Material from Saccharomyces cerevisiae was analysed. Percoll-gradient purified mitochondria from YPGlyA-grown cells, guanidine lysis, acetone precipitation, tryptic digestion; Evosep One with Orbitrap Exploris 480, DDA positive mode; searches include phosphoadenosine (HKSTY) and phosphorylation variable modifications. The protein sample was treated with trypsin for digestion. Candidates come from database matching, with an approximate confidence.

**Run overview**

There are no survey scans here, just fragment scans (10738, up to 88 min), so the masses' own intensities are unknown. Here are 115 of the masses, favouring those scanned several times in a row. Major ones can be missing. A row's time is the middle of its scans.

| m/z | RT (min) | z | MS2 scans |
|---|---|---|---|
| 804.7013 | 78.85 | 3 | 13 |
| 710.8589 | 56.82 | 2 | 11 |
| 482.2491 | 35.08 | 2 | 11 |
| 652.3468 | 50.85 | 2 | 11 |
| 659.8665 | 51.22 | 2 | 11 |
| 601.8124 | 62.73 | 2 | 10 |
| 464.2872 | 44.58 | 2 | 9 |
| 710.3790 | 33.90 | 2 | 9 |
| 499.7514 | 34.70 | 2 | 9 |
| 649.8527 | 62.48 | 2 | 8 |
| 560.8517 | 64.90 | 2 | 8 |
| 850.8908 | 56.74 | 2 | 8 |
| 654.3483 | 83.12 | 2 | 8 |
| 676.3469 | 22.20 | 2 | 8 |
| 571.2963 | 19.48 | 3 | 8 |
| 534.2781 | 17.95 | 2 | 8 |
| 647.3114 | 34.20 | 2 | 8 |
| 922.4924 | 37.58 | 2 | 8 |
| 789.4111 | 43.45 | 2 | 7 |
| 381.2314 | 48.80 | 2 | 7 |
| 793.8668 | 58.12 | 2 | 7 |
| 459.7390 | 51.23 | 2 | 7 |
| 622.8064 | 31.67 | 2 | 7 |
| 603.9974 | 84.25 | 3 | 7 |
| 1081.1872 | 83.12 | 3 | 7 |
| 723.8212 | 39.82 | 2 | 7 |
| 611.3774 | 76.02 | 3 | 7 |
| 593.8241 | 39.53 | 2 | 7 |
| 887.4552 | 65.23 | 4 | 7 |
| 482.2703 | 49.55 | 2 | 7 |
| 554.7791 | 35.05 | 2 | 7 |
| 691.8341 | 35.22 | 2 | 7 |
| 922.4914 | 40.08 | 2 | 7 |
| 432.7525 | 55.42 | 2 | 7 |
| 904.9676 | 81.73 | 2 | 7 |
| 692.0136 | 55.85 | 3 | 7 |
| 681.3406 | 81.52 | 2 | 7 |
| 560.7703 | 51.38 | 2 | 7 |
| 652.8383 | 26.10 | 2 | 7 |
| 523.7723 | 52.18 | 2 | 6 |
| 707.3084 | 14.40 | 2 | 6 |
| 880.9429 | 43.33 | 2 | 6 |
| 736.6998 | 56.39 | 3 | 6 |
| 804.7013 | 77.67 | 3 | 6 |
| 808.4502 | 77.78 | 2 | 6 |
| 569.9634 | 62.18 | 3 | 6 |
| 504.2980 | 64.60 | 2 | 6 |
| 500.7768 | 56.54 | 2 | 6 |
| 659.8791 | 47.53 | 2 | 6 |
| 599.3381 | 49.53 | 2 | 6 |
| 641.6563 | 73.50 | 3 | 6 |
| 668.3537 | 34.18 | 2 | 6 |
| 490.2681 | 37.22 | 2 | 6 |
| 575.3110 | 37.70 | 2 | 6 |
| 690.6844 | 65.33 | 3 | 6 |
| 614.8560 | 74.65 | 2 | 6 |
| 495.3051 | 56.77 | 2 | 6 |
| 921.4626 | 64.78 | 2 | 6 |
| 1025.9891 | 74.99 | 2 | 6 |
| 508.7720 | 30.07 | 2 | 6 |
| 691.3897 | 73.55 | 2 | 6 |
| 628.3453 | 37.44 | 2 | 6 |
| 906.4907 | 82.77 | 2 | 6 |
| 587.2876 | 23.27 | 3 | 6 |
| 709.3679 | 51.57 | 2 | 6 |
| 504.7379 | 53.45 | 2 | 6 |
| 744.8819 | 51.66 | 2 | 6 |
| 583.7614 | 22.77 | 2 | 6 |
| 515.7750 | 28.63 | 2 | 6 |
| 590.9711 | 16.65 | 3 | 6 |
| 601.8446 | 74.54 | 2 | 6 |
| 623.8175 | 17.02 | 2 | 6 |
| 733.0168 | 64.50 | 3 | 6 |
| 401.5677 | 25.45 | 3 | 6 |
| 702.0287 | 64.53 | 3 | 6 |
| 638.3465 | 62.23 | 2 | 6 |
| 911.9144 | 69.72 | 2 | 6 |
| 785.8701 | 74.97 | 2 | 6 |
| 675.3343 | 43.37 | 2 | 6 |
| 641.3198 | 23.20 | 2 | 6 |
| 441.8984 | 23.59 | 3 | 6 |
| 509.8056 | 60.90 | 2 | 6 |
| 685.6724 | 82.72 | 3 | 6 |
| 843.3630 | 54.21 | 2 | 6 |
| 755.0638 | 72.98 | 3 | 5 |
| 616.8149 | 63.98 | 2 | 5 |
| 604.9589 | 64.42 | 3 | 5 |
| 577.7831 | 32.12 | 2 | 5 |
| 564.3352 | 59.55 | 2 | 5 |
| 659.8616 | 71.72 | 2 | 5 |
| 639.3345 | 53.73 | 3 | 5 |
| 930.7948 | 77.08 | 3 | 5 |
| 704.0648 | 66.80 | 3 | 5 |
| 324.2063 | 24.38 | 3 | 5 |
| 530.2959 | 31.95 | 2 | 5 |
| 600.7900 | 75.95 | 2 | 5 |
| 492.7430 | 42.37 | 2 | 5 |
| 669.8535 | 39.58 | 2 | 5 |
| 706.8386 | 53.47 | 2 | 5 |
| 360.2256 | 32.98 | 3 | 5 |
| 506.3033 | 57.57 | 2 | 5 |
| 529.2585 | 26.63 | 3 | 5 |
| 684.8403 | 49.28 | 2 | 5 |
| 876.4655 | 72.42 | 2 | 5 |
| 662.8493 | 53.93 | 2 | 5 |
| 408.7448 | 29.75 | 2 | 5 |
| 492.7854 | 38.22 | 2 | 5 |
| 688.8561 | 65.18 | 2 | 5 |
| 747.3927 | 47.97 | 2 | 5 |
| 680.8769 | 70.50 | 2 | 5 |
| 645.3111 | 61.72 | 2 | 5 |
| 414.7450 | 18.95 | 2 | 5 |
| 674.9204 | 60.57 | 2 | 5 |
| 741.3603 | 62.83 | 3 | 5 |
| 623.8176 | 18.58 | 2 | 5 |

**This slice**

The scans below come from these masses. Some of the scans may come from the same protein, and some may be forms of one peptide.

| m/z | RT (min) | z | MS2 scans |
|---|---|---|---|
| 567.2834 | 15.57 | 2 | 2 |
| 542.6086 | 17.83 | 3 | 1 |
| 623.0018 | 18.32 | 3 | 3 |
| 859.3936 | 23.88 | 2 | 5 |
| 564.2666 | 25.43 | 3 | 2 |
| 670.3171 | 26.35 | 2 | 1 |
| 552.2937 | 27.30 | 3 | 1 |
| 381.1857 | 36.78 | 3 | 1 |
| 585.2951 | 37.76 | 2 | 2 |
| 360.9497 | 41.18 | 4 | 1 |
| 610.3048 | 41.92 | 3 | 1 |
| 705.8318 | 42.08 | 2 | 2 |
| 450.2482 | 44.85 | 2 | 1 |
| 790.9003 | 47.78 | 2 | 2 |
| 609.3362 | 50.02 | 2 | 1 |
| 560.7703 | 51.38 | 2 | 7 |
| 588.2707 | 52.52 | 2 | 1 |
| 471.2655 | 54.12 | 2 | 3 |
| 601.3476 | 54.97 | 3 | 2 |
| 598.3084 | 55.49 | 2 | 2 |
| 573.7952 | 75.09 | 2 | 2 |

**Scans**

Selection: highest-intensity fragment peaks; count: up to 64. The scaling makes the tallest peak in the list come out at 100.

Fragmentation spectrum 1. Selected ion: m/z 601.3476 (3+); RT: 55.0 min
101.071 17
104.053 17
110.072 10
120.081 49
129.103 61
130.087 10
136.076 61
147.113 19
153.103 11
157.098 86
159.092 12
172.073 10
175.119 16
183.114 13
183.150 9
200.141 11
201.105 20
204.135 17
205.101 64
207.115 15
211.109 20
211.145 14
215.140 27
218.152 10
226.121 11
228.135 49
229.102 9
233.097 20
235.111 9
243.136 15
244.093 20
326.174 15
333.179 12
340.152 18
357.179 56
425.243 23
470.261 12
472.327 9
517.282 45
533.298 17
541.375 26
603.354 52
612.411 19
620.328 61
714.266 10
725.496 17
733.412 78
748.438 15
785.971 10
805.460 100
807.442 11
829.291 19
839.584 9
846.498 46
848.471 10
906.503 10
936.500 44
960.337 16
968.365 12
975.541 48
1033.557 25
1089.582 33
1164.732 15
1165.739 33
Explained peaks:
136.076  Imm-Y
159.092  Imm-W
175.119  y(1)
612.411  y(5)
725.496  y(6)
805.460  b(13)-H2O^2
Peptide candidates:
- TRYDWELLLKPVLR | low, 60%
Source protein: F-box protein SKP2 (SKP2, P42843), if the peptide is right

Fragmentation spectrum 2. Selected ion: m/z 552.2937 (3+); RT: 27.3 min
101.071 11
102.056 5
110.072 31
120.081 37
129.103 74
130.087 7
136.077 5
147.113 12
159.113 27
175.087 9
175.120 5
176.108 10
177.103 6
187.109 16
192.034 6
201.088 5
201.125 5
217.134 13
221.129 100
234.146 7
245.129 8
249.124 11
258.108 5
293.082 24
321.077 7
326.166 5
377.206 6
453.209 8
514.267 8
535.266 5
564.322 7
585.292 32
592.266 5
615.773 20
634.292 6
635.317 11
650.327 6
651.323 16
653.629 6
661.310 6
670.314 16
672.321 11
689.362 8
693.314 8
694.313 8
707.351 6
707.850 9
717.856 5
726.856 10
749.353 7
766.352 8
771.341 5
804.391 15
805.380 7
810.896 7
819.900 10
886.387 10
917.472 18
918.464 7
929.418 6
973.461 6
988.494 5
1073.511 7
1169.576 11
Explained peaks:
102.056  Imm-E
110.072  Imm-H
120.081  Imm-F
175.120  y(1)
585.292  y(10)^2
635.317  y(5)
707.351  y(12)^2
707.850  y(12)^2 M+1
749.353  y(6)
973.461  y(8)
1169.576  y(10)
Peptide candidates:
- LKPFPVSHNPSFER | fairly high, 90%
Source protein: UDP-N-acetylglucosamine transferase subunit ALG13 (ALG13, P53178)

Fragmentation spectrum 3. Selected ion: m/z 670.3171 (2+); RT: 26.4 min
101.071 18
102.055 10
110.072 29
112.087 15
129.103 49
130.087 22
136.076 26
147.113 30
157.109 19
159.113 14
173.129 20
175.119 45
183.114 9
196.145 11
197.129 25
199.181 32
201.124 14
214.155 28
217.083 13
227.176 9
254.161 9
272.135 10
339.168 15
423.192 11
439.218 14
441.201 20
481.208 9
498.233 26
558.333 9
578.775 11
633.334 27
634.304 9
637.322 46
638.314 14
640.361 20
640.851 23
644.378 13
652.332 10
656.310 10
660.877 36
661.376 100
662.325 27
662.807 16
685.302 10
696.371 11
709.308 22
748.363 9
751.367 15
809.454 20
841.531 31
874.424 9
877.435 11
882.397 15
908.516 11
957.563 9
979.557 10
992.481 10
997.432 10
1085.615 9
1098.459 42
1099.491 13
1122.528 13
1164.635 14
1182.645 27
Explained peaks:
101.071  a(1)
102.055  Imm-E
129.103  y(1)-H2O
130.087  y(1)-NH3
136.076  Imm-Y
147.113  y(1)
214.155  a(2)
439.218  y(3)
441.201  b(4)-NH3
637.322  y(5)
685.302  b(6)-H2O
751.367  y(6)
882.397  y(7)
997.432  y(8)
1098.459  y(9)
Peptide candidates:
- QLTDMNPTYEK | fairly high, 90%
Source protein: Protein disulfide-isomerase MPD1 (MPD1, Q12404)

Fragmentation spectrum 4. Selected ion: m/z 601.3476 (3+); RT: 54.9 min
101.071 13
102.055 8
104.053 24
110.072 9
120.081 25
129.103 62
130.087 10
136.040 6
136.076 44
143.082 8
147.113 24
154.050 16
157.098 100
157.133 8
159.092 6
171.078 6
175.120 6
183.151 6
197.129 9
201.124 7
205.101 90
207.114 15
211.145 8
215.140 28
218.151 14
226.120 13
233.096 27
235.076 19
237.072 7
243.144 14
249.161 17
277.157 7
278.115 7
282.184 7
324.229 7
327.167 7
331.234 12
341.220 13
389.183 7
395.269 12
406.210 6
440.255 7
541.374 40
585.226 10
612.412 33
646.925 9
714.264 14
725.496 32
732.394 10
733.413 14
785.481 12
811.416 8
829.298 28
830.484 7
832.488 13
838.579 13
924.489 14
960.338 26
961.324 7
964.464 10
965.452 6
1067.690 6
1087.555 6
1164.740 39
Explained peaks:
102.055  Imm-E
136.076  Imm-Y
159.092  Imm-W
175.120  y(1)
612.412  y(5)
725.496  y(6)
838.579  y(7)
Peptide candidates:
- TRYDWELLLKPVLR | fairly high, 90%
Source protein: F-box protein SKP2 (SKP2, P42843)

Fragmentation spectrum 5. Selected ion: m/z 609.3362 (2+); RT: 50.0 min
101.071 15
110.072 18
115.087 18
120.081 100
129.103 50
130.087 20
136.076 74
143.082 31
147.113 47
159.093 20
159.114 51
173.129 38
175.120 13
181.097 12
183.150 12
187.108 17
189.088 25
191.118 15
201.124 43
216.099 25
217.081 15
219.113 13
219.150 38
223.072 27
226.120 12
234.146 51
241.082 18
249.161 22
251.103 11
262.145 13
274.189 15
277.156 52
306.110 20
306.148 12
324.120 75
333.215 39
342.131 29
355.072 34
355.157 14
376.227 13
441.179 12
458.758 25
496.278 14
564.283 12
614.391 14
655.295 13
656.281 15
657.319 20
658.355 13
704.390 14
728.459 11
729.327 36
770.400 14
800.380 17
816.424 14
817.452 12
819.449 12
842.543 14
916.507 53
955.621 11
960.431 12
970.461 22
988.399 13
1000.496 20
Explained peaks:
101.071  Imm-Q
110.072  Imm-H
120.081  Imm-F
129.103  y(1)-H2O
130.087  y(1)-NH3
147.113  y(1)
189.088  b(2)
458.758  y(7)^2
657.319  internal PQFHF
770.400  internal PQFHFL
819.449  y(6)
916.507  y(7)
Peptide candidates:
- TSIPQFHFLK | fairly high, 90%
Source protein: Glucosidase 2 subunit alpha (ROT2, P38138)

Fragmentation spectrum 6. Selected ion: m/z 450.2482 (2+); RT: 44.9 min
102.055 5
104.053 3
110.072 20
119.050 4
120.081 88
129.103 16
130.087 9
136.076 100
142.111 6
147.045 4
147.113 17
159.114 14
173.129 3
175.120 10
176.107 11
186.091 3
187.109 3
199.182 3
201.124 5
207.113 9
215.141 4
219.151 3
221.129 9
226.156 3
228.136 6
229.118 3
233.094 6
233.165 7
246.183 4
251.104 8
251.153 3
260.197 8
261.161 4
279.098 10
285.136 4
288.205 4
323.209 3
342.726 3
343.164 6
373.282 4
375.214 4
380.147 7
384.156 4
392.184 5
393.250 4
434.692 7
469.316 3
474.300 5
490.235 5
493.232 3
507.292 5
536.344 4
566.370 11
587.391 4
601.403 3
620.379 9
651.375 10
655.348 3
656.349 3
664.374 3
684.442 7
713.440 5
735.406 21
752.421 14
Explained peaks:
120.081  Imm-F
129.103  y(1)-H2O
130.087  y(1)-NH3
136.076  Imm-Y
147.113  y(1)
221.129  a(2)
251.104  internal DY-CO
260.197  y(2)
279.098  internal DY
373.282  y(3)
380.147  internal TDY
392.184  internal DYL
493.232  internal TDYL
536.344  y(4)
651.375  y(5)
752.421  y(6)
Peptide candidates:
- FTDYLLK | fairly high, 95%
Source protein: Glucosidase 2 subunit alpha (ROT2, P38138)

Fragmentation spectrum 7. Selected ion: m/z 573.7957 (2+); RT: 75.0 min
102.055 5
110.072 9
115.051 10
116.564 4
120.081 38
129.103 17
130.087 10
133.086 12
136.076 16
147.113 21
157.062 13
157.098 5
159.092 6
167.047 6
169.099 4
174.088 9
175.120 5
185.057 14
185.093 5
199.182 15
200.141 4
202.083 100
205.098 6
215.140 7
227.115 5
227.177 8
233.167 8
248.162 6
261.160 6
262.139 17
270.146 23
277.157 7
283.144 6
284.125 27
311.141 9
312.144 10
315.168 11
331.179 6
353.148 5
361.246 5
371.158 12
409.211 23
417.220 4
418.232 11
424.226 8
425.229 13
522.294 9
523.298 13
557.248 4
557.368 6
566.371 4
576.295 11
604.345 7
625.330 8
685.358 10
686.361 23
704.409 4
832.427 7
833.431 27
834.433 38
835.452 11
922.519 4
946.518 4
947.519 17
Explained peaks:
120.081  Imm-F
129.103  y(1)-H2O
130.087  y(1)-NH3
136.076  Imm-Y
147.113  y(1)
174.088  a(2)
185.057  b(2)-NH3
202.083  b(2)
262.139  y(2)
315.168  b(3)
409.211  y(3)
424.226  internal IFY
522.294  y(4)
685.358  y(5)
832.427  y(6)
Peptide candidates:
- SNIFYLFDK | high, 99%
Source protein: Probable ATP-dependent permease (ADP1, P25371)

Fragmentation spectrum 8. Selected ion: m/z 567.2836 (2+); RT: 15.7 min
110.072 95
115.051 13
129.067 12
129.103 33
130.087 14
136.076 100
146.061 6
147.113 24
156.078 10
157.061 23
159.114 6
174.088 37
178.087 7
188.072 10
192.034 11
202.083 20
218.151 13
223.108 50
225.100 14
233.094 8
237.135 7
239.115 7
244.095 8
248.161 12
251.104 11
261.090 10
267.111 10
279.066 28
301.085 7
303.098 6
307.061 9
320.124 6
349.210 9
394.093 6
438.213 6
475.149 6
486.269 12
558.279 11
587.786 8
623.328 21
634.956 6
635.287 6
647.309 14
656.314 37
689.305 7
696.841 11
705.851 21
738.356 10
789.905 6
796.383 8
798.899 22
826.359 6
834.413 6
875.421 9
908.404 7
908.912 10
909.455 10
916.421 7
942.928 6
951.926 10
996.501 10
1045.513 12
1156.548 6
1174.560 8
Explained peaks:
110.072  Imm-H
129.103  y(1)-H2O
130.087  y(1)-NH3
147.113  y(1)
218.151  y(2)
225.100  b(2)
558.279  prec-H2O^2
796.383  y(7)
909.455  y(8)
916.421  b(8)
996.501  y(9)
Peptide candidates:
- HSISFQTDAK | high, 99%
Source protein: Probable phospholipase YOR022C, mitochondrial (YOR022C, Q12204)

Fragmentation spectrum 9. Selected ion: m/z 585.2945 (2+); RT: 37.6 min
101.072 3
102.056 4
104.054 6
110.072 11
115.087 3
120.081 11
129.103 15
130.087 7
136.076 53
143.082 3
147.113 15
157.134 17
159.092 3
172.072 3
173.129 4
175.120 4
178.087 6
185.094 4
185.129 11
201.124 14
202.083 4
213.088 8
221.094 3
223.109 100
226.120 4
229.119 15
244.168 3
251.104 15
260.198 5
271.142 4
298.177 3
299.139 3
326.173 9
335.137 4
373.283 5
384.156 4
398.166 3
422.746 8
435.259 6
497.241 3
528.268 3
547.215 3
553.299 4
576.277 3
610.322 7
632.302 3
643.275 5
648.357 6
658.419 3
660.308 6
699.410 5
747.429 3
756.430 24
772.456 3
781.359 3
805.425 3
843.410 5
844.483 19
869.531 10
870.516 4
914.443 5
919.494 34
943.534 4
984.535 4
Explained peaks:
129.103  y(1)-H2O
130.087  y(1)-NH3
136.076  Imm-Y
147.113  y(1)
172.072  internal GN
185.094  internal PD-CO
201.124  internal DI-CO
213.088  internal PD
221.094  internal YG
223.109  a(2)
229.119  internal DI
251.104  b(2)
260.198  y(2)
326.173  internal PDI
335.137  internal YGN
373.283  y(3)
384.156  internal YYG
699.410  y(6)
756.430  y(7)
919.494  y(8)
Peptide candidates:
- SYYGNPDILK | high, 99%
Source protein: Small ribosomal subunit protein mS33 (RSM27, P53305)

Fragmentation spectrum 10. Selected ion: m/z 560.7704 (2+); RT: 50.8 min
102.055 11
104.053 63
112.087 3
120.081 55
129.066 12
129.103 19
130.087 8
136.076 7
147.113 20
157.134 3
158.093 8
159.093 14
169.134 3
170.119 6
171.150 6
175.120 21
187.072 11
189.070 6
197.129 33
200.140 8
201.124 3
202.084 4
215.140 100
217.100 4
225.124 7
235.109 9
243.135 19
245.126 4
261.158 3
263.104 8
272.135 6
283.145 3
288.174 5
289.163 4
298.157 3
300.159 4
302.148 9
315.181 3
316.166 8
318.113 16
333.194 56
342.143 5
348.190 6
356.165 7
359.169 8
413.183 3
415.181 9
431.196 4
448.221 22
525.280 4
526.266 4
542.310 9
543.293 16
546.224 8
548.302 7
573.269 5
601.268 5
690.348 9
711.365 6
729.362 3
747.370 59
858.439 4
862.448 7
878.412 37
Explained peaks:
120.081  Imm-F
129.103  y(1)-H2O
130.087  y(1)-NH3
136.076  Imm-Y
147.113  y(1)
235.109  a(2)
261.158  y(2)
263.104  b(2)
348.190  y(3)
548.302  y(5)
711.365  y(6)
858.439  y(7)
Peptide candidates:
- FDFYSISNK | fairly high, 95%
Source protein: Protein disulfide-isomerase MPD1 (MPD1, Q12404)

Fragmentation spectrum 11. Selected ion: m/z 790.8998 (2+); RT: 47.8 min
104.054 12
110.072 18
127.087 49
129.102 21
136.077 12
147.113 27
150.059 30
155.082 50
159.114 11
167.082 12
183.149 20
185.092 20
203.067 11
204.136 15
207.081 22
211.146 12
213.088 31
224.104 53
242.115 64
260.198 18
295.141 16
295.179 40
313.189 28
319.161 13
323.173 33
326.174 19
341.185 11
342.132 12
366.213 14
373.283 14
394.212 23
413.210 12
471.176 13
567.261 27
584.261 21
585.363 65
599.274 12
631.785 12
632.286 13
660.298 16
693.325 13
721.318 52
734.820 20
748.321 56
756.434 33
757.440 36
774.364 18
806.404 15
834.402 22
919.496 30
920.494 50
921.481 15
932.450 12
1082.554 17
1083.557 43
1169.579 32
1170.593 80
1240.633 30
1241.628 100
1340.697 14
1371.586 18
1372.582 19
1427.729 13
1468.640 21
Compared with scan 9, the neutral mass is about 411.21 Da heavier. The peaks in common include scan 9's y(1), y(2), y(3), y(7) and y(8).
Explained peaks:
127.087  a(2)
129.102  y(1)-H2O
136.077  Imm-Y
147.113  y(1)
155.082  b(2)
224.104  b(3)-H2O
242.115  b(3)
260.198  y(2)
313.189  a(4)
323.173  b(4)-H2O
341.185  b(4)
373.283  y(3)
394.212  b(5)-H2O
585.363  y(5)
756.434  y(7)
919.496  y(8)
1082.554  y(9)
1169.579  y(10)
1240.633  y(11)
Peptide candidates:
- GPSVASYYGNPDILK | high, 99%
Source protein: Small ribosomal subunit protein mS33 (RSM27, P53305)
Likely interfering peptide: IPDEELHPLSDEGM, charge 2, m/z 791.36; its peaks: y(1) 150.059, y(2) 207.081, b(2) 211.146, b(3) 326.174, b(5) 584.261, y(7) 748.321, b(7) 834.402, y(12) 1371.586, y(13) 1468.640

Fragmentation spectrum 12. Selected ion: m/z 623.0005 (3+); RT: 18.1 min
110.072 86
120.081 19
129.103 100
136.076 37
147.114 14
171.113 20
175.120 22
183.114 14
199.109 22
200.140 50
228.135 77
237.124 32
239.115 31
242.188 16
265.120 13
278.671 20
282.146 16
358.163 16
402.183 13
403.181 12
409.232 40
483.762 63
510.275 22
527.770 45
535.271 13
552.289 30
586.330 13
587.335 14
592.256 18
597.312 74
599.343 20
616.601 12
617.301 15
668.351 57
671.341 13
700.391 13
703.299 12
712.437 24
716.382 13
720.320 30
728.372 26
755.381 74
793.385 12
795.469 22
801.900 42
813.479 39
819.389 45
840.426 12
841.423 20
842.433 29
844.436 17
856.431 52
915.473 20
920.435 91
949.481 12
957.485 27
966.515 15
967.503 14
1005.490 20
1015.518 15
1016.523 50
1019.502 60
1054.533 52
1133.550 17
Explained peaks:
110.072  Imm-H
175.120  y(1)
242.188  b(2)
358.163  internal EEV
409.232  y(3)
510.275  y(4)
527.770  y(10)^2
597.312  y(5)
599.343  b(5)
668.351  y(6)
712.437  b(6)
755.381  y(7)
795.469  b(7)-H2O
813.479  b(7)
856.431  y(8)
957.485  y(9)
1054.533  y(10)
Peptide candidates:
- LKEEVLTPTTSASTPHR | high, 99%
Source protein: Low affinity vacuolar monovalent cation/H(+) antiporter (VNX1, P42839)
Likely interfering peptide: INVTVQNSEDK, charge 2, m/z 623.82; its peaks: y(1) 147.114, b(2) 228.135, y(5) 592.256, y(6) 720.320, y(7) 819.389, y(8) 920.435, y(9) 1019.502, y(10) 1133.550

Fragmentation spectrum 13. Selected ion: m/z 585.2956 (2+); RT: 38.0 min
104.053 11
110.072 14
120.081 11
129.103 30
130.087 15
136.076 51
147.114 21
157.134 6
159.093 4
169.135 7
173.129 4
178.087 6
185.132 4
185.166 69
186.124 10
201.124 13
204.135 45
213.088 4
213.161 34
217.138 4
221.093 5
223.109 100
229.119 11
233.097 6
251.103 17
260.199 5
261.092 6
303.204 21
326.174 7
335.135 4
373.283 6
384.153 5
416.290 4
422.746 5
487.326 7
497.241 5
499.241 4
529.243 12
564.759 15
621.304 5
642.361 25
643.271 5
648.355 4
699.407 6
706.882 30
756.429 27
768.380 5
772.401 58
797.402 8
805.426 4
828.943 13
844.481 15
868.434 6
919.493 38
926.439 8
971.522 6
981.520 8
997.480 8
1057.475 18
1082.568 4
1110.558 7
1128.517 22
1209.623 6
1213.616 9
The same precursor as scan 9 and at about the same time. The peaks in common include that scan's b(2), y(1), y(2), y(3), y(6), y(7) and y(8).
Explained peaks:
129.103  y(1)-H2O
130.087  y(1)-NH3
136.076  Imm-Y
147.114  y(1)
223.109  a(2)
251.103  b(2)
260.199  y(2)
326.174  internal PDI
335.135  internal YGN
373.283  y(3)
384.153  internal GNPD
699.407  y(6)
756.429  y(7)
919.493  y(8)
Peptide candidates:
- SYYGNPDILK | high, 99%
Source protein: Small ribosomal subunit protein mS33 (RSM27, P53305)

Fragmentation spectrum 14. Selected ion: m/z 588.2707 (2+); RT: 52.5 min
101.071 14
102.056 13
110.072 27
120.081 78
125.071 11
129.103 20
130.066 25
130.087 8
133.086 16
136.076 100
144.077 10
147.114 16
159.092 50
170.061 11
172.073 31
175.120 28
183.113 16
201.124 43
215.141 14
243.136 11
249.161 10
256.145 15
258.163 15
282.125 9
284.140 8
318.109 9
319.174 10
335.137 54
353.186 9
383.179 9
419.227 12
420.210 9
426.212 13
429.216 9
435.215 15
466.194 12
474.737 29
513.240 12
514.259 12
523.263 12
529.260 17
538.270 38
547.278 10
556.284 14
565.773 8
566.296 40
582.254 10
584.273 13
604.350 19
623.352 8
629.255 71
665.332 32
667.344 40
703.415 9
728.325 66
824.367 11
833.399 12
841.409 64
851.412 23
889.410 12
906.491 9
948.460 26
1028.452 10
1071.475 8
Explained peaks:
136.076  Imm-Y
144.077  a(2)
172.073  b(2)
175.120  y(1)
318.109  b(3)-NH3
335.137  b(3)
466.194  y(4)
629.255  y(5)
728.325  y(6)
841.409  y(7)
Peptide candidates:
- NGYLVYAC[+45.9877]AR | high, 99%
Source protein: NADPH-dependent 1-acyldihydroxyacetone phosphate reductase (AYR1, P40471)

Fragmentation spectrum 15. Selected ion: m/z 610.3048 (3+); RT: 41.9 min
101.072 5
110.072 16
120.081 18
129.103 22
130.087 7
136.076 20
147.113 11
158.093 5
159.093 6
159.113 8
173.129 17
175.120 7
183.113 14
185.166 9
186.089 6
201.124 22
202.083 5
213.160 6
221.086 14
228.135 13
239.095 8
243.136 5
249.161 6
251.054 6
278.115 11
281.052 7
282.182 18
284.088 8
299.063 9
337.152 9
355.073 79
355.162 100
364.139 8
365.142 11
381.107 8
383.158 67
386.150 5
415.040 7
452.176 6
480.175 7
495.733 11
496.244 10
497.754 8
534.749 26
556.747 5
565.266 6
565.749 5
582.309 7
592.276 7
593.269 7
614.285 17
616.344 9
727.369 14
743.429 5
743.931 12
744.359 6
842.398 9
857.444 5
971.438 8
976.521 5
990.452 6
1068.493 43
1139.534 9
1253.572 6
Explained peaks:
110.072  Imm-H
136.076  Imm-Y
158.093  y(1)-NH3
173.129  a(2)
175.120  y(1)
183.113  b(2)-H2O
201.124  b(2)
282.182  b(3)-H2O
534.749  y(9)^2
614.285  y(5)
727.369  y(6)
842.398  y(7)
971.438  y(8)
1068.493  y(9)
1139.534  y(10)
1253.572  y(11)
Peptide candidates:
- VTVLYNAPEDIGNHMR | high, 99%
Source protein: Protein PBN1 (PBN1, P25580)

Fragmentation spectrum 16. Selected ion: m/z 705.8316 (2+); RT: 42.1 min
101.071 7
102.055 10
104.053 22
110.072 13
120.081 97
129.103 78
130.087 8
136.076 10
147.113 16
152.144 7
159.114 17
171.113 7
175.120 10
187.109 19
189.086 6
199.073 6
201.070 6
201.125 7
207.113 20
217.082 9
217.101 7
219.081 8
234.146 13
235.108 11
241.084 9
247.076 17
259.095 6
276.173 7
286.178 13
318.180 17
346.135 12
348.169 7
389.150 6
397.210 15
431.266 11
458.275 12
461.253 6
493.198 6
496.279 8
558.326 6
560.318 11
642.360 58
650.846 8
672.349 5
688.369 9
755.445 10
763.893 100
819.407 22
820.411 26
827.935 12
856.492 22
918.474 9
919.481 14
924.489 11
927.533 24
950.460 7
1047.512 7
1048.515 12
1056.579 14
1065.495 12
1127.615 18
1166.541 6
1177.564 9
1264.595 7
Explained peaks:
101.071  Imm-Q
102.055  Imm-E
104.053  Imm-M
120.081  Imm-F
129.103  y(1)-H2O
130.087  y(1)-NH3
147.113  y(1)
207.113  a(2)
217.101  b(2)-H2O
235.108  b(2)
318.180  y(3)
346.135  b(3)-H2O
389.150  internal MQE
431.266  y(4)
493.198  b(4)
560.318  y(5)
688.369  y(6)
819.407  y(7)
918.474  y(8)
1047.512  y(9)
Peptide candidates:
- FSEEVMQEIGNK | high, 99%
Source protein: Mitochondrial translation factor 2 (MTF2, P10849)

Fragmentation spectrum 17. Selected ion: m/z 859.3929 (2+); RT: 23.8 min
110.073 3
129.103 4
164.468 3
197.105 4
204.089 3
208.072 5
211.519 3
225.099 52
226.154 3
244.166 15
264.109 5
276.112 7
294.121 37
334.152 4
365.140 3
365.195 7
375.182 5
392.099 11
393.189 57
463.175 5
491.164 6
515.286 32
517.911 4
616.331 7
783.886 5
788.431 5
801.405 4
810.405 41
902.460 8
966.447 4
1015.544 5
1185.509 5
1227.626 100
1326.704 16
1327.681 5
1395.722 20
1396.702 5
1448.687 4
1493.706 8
Explained peaks:
110.073  Imm-H
129.103  y(1)-H2O
197.105  a(2)
225.099  b(2)
226.154  y(2)-H2O
244.166  y(2)
294.121  b(3)-H3PO4
392.099  b(3)
393.189  b(4)-H3PO4
463.175  a(4)
491.164  b(4)
515.286  y(5)
616.331  y(6)
810.405  prec-H3PO4^2
902.460  y(9)
1015.544  y(10)
1185.509  b(11)-H2O
1227.626  y(12)
1326.704  y(13)
1395.722  y(14)-H3PO4
1493.706  y(14)
Peptide candidates:
- SHS[+79.9663]VPDLNTATPSSPK | high, 99%
Source protein: Low affinity vacuolar monovalent cation/H(+) antiporter (VNX1, P42839)

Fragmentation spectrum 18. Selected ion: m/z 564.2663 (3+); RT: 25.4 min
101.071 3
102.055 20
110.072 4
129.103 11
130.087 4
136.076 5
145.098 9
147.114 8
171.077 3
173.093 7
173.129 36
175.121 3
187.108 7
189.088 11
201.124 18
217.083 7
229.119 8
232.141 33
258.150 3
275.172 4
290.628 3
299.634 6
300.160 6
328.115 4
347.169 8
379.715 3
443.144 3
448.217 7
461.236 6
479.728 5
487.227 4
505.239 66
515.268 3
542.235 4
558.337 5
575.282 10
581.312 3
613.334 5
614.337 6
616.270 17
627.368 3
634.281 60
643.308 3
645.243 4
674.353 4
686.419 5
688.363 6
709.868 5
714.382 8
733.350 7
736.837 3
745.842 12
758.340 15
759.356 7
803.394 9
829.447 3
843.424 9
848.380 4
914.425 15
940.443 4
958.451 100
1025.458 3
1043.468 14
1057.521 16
Explained peaks:
102.055  Imm-E
173.129  a(2)
175.121  y(1)
189.088  internal TD-CO
201.124  b(2)
217.083  internal TD
229.119  internal VE
232.141  y(2)
347.169  y(3)
448.217  y(4)
479.728  b(8)^2
487.227  y(5)-H2O
505.239  y(5)
616.270  y(6)-H2O
634.281  y(6)
714.382  b(6)
733.350  y(7)
736.837  y(13)-H2O^2
745.842  y(13)^2
843.424  b(7)
848.380  y(8)
940.443  b(8)-H2O
958.451  b(8)
1057.521  b(9)
Peptide candidates:
- SLLRDEEDVEGTDGR | high, 99%
Source protein: Probable ATP-dependent permease (ADP1, P25371)

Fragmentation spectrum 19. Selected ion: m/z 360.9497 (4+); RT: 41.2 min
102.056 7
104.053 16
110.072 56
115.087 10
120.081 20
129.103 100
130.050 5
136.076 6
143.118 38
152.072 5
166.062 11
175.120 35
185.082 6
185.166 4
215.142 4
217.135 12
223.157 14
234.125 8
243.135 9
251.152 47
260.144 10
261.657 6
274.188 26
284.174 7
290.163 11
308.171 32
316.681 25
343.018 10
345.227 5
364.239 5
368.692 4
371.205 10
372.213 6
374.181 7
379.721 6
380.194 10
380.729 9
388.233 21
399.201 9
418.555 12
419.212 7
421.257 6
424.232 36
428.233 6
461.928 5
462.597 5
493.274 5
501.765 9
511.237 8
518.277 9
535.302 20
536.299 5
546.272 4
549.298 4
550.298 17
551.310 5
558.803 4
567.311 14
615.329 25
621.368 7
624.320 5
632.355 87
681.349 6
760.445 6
Explained peaks:
102.056  Imm-E
104.053  Imm-M
110.072  Imm-H
120.081  Imm-F
143.118  a(2)
175.120  y(1)
215.142  internal LE-CO
223.157  internal LH-CO
243.135  internal LE
251.152  internal LH
260.144  internal MK
274.188  y(2)
290.163  b(3)-H2O
308.171  b(3)
316.681  y(5)^2
364.239  internal LHL
371.205  y(3)-NH3
372.213  y(6)-NH3^2
380.194  internal HLE
380.729  y(6)^2
388.233  y(3)
421.257  b(4)
424.232  y(10)^3
461.928  y(11)^3
501.765  y(8)-H2O^2
511.237  internal HLEM
518.277  y(4)-NH3
535.302  y(4)
550.298  b(5)
558.803  y(9)-NH3^2
567.311  y(9)^2
615.329  y(5)-NH3
632.355  y(5)
681.349  b(6)
760.445  y(6)
Peptide candidates:
- GLHLEMKPFNVR | high, 99%
Source protein: NADPH-dependent 1-acyldihydroxyacetone phosphate reductase (AYR1, P40471)

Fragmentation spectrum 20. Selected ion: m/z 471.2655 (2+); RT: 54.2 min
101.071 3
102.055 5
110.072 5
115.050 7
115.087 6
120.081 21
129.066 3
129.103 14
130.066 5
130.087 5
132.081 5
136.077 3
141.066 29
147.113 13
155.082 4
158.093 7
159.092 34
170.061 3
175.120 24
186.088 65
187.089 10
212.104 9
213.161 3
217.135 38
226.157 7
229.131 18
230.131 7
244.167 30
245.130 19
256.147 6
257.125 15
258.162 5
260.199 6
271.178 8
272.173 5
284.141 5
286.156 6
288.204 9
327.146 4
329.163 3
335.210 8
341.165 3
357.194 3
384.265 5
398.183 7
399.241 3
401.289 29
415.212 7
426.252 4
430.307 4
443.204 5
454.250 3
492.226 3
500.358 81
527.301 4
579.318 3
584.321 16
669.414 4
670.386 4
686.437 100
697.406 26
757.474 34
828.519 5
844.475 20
Explained peaks:
120.081  Imm-F
129.103  y(1)-H2O
130.087  y(1)-NH3
147.113  y(1)
159.092  Imm-W
217.135  a(2)
226.157  y(2)-H2O
244.167  y(2)
245.130  b(2)
341.165  internal GPW
454.250  internal LGPW
527.301  y(4)
584.321  y(5)
697.406  y(6)
844.475  y(7)
Peptide candidates:
- PFLGPWPK | fairly high, 90%
Source protein: Altered inheritance of mitochondria protein 9, mitochondrial (AIM9, P40053)

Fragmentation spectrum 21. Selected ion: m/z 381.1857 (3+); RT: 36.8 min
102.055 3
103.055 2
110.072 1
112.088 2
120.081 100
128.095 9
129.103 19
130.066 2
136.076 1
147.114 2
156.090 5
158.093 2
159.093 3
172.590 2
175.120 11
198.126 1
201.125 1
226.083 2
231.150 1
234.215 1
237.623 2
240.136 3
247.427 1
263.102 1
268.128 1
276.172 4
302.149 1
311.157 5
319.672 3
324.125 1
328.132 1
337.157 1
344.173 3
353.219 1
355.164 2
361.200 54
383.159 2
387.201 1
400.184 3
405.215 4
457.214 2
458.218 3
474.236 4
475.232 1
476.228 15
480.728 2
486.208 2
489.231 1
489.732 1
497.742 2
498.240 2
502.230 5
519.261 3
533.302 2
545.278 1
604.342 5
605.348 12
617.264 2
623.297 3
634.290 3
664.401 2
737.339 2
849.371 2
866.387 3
Explained peaks:
102.055  Imm-E
112.088  Imm-R-NH3
120.081  Imm-F
158.093  y(1)-NH3
159.093  Imm-W
172.590  y(2)-NH3^2
175.120  y(1)
263.102  internal FD
276.172  b(2)
344.173  y(2)-NH3
361.200  y(2)
387.201  b(3)-H2O
405.215  b(3)
458.218  y(3)-H2O
476.228  y(3)
489.231  y(7)-NH3^2
489.732  y(7)-NH3^2 M+1
497.742  y(7)^2
498.240  y(7)^2 M+1
502.230  b(4)-NH3
519.261  b(4)
623.297  y(4)
737.339  y(5)
866.387  y(6)
Peptide candidates:
- FKENFDWR | high, 99%
Source protein: Mitochondrial import inner membrane translocase subunit TIM54 (TIM54, P47045)

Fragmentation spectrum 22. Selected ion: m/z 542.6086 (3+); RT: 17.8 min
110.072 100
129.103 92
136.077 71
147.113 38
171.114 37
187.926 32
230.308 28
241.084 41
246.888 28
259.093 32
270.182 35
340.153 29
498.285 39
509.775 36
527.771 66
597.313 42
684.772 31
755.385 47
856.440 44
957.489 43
Against scan 12, the neutral mass is about 241.18 Da lighter. Shared peaks include scan 12's y(5), y(7), y(8), y(9) and y(10)^2.
Explained peaks:
110.072  Imm-H
241.084  b(2)-H2O
259.093  b(2)
340.153  b(3)-H2O
527.771  y(10)^2
597.313  y(5)
755.385  y(7)
856.440  y(8)
957.489  y(9)
Peptide candidates:
- EEVLTPTTSASTPHR | fairly high, 90%
Source protein: Low affinity vacuolar monovalent cation/H(+) antiporter (VNX1, P42839)

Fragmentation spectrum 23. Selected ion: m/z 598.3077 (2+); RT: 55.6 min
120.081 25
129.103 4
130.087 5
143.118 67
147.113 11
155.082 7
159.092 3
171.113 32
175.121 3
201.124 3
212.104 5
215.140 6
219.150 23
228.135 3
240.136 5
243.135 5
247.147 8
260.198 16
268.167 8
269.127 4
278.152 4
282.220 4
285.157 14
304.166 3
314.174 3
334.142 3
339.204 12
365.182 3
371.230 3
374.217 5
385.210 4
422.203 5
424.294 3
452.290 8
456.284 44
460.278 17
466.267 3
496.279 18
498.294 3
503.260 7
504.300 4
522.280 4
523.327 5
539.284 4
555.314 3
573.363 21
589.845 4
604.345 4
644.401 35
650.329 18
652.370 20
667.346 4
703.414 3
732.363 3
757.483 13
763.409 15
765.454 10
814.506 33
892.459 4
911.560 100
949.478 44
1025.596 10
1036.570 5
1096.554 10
Explained peaks:
120.081  Imm-F
175.121  y(1)
219.150  a(2)
247.147  b(2)
304.166  b(3)
334.142  internal FGE
374.217  y(4)
503.260  y(5)
650.329  y(6)
763.409  y(7)
892.459  y(8)
949.478  y(9)
1096.554  y(10)
Peptide candidates:
- VFGELFEAGAR | high, 99%
Source protein: Mitochondrial translation factor 2 (MTF2, P10849)

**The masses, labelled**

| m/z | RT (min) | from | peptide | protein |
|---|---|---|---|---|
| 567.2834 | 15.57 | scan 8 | HSISFQTDAK | YOR022C |
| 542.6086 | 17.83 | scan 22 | EEVLTPTTSASTPHR | VNX1 |
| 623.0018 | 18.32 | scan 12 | LKEEVLTPTTSASTPHR | VNX1 |
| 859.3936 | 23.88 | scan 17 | SHS[+79.9663]VPDLNTATPSSPK | VNX1 |
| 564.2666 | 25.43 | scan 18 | SLLRDEEDVEGTDGR | ADP1 |
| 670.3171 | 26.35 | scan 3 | QLTDMNPTYEK | MPD1 |
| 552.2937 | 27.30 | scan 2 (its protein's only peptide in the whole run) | LKPFPVSHNPSFER | ALG13 (rests on one peptide) |
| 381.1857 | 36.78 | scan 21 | FKENFDWR | TIM54 |
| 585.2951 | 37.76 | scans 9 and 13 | SYYGNPDILK | RSM27 |
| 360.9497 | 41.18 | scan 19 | GLHLEMKPFNVR | AYR1 |
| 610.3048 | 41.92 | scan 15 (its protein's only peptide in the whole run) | VTVLYNAPEDIGNHMR | PBN1 (rests on one peptide) |
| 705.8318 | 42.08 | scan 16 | FSEEVMQEIGNK | MTF2 |
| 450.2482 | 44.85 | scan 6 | FTDYLLK | ROT2 |
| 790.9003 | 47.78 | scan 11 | GPSVASYYGNPDILK | RSM27 |
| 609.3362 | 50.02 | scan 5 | TSIPQFHFLK | ROT2 |
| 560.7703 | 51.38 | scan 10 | FDFYSISNK | MPD1 |
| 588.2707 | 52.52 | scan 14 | NGYLVYAC[+45.9877]AR | AYR1 |
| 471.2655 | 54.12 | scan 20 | PFLGPWPK | AIM9 |
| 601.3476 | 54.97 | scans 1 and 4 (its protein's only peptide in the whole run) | TRYDWELLLKPVLR | SKP2 (rests on one peptide) |
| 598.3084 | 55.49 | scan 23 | VFGELFEAGAR | MTF2 |
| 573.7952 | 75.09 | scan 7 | SNIFYLFDK | ADP1 |

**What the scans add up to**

- Scans 3 and 10: 2 peptides of Protein disulfide-isomerase MPD1 (MPD1, Q12404). These scans cover residues 202-210 and 214-224 of its 318 residues.
- Scans 5 and 6: 2 peptides of Glucosidase 2 subunit alpha (ROT2, P38138). These scans cover residues 21-27 and 144-153 of its 954 residues.
- Scans 7 and 18: 2 peptides of Probable ATP-dependent permease (ADP1, P25371). These scans cover residues 592-600 and 702-716 of its 1049 residues.
- Scans 9, 11 and 13: 2 peptides of Small ribosomal subunit protein mS33 (RSM27, P53305). These scans cover residues 41-55 of its 110 residues.
- Scans 12, 17 and 22: 3 peptides of Low affinity vacuolar monovalent cation/H(+) antiporter (VNX1, P42839). These scans cover residues 20-36 and 108-123 of its 908 residues.
- Scans 14 and 19: 2 peptides of NADPH-dependent 1-acyldihydroxyacetone phosphate reductase (AYR1, P40471). These scans cover residues 32-41 and 170-181 of its 297 residues.
- Scans 16 and 23: 2 peptides of Mitochondrial translation factor 2 (MTF2, P10849). These scans cover residues 56-66 and 193-204 of its 440 residues.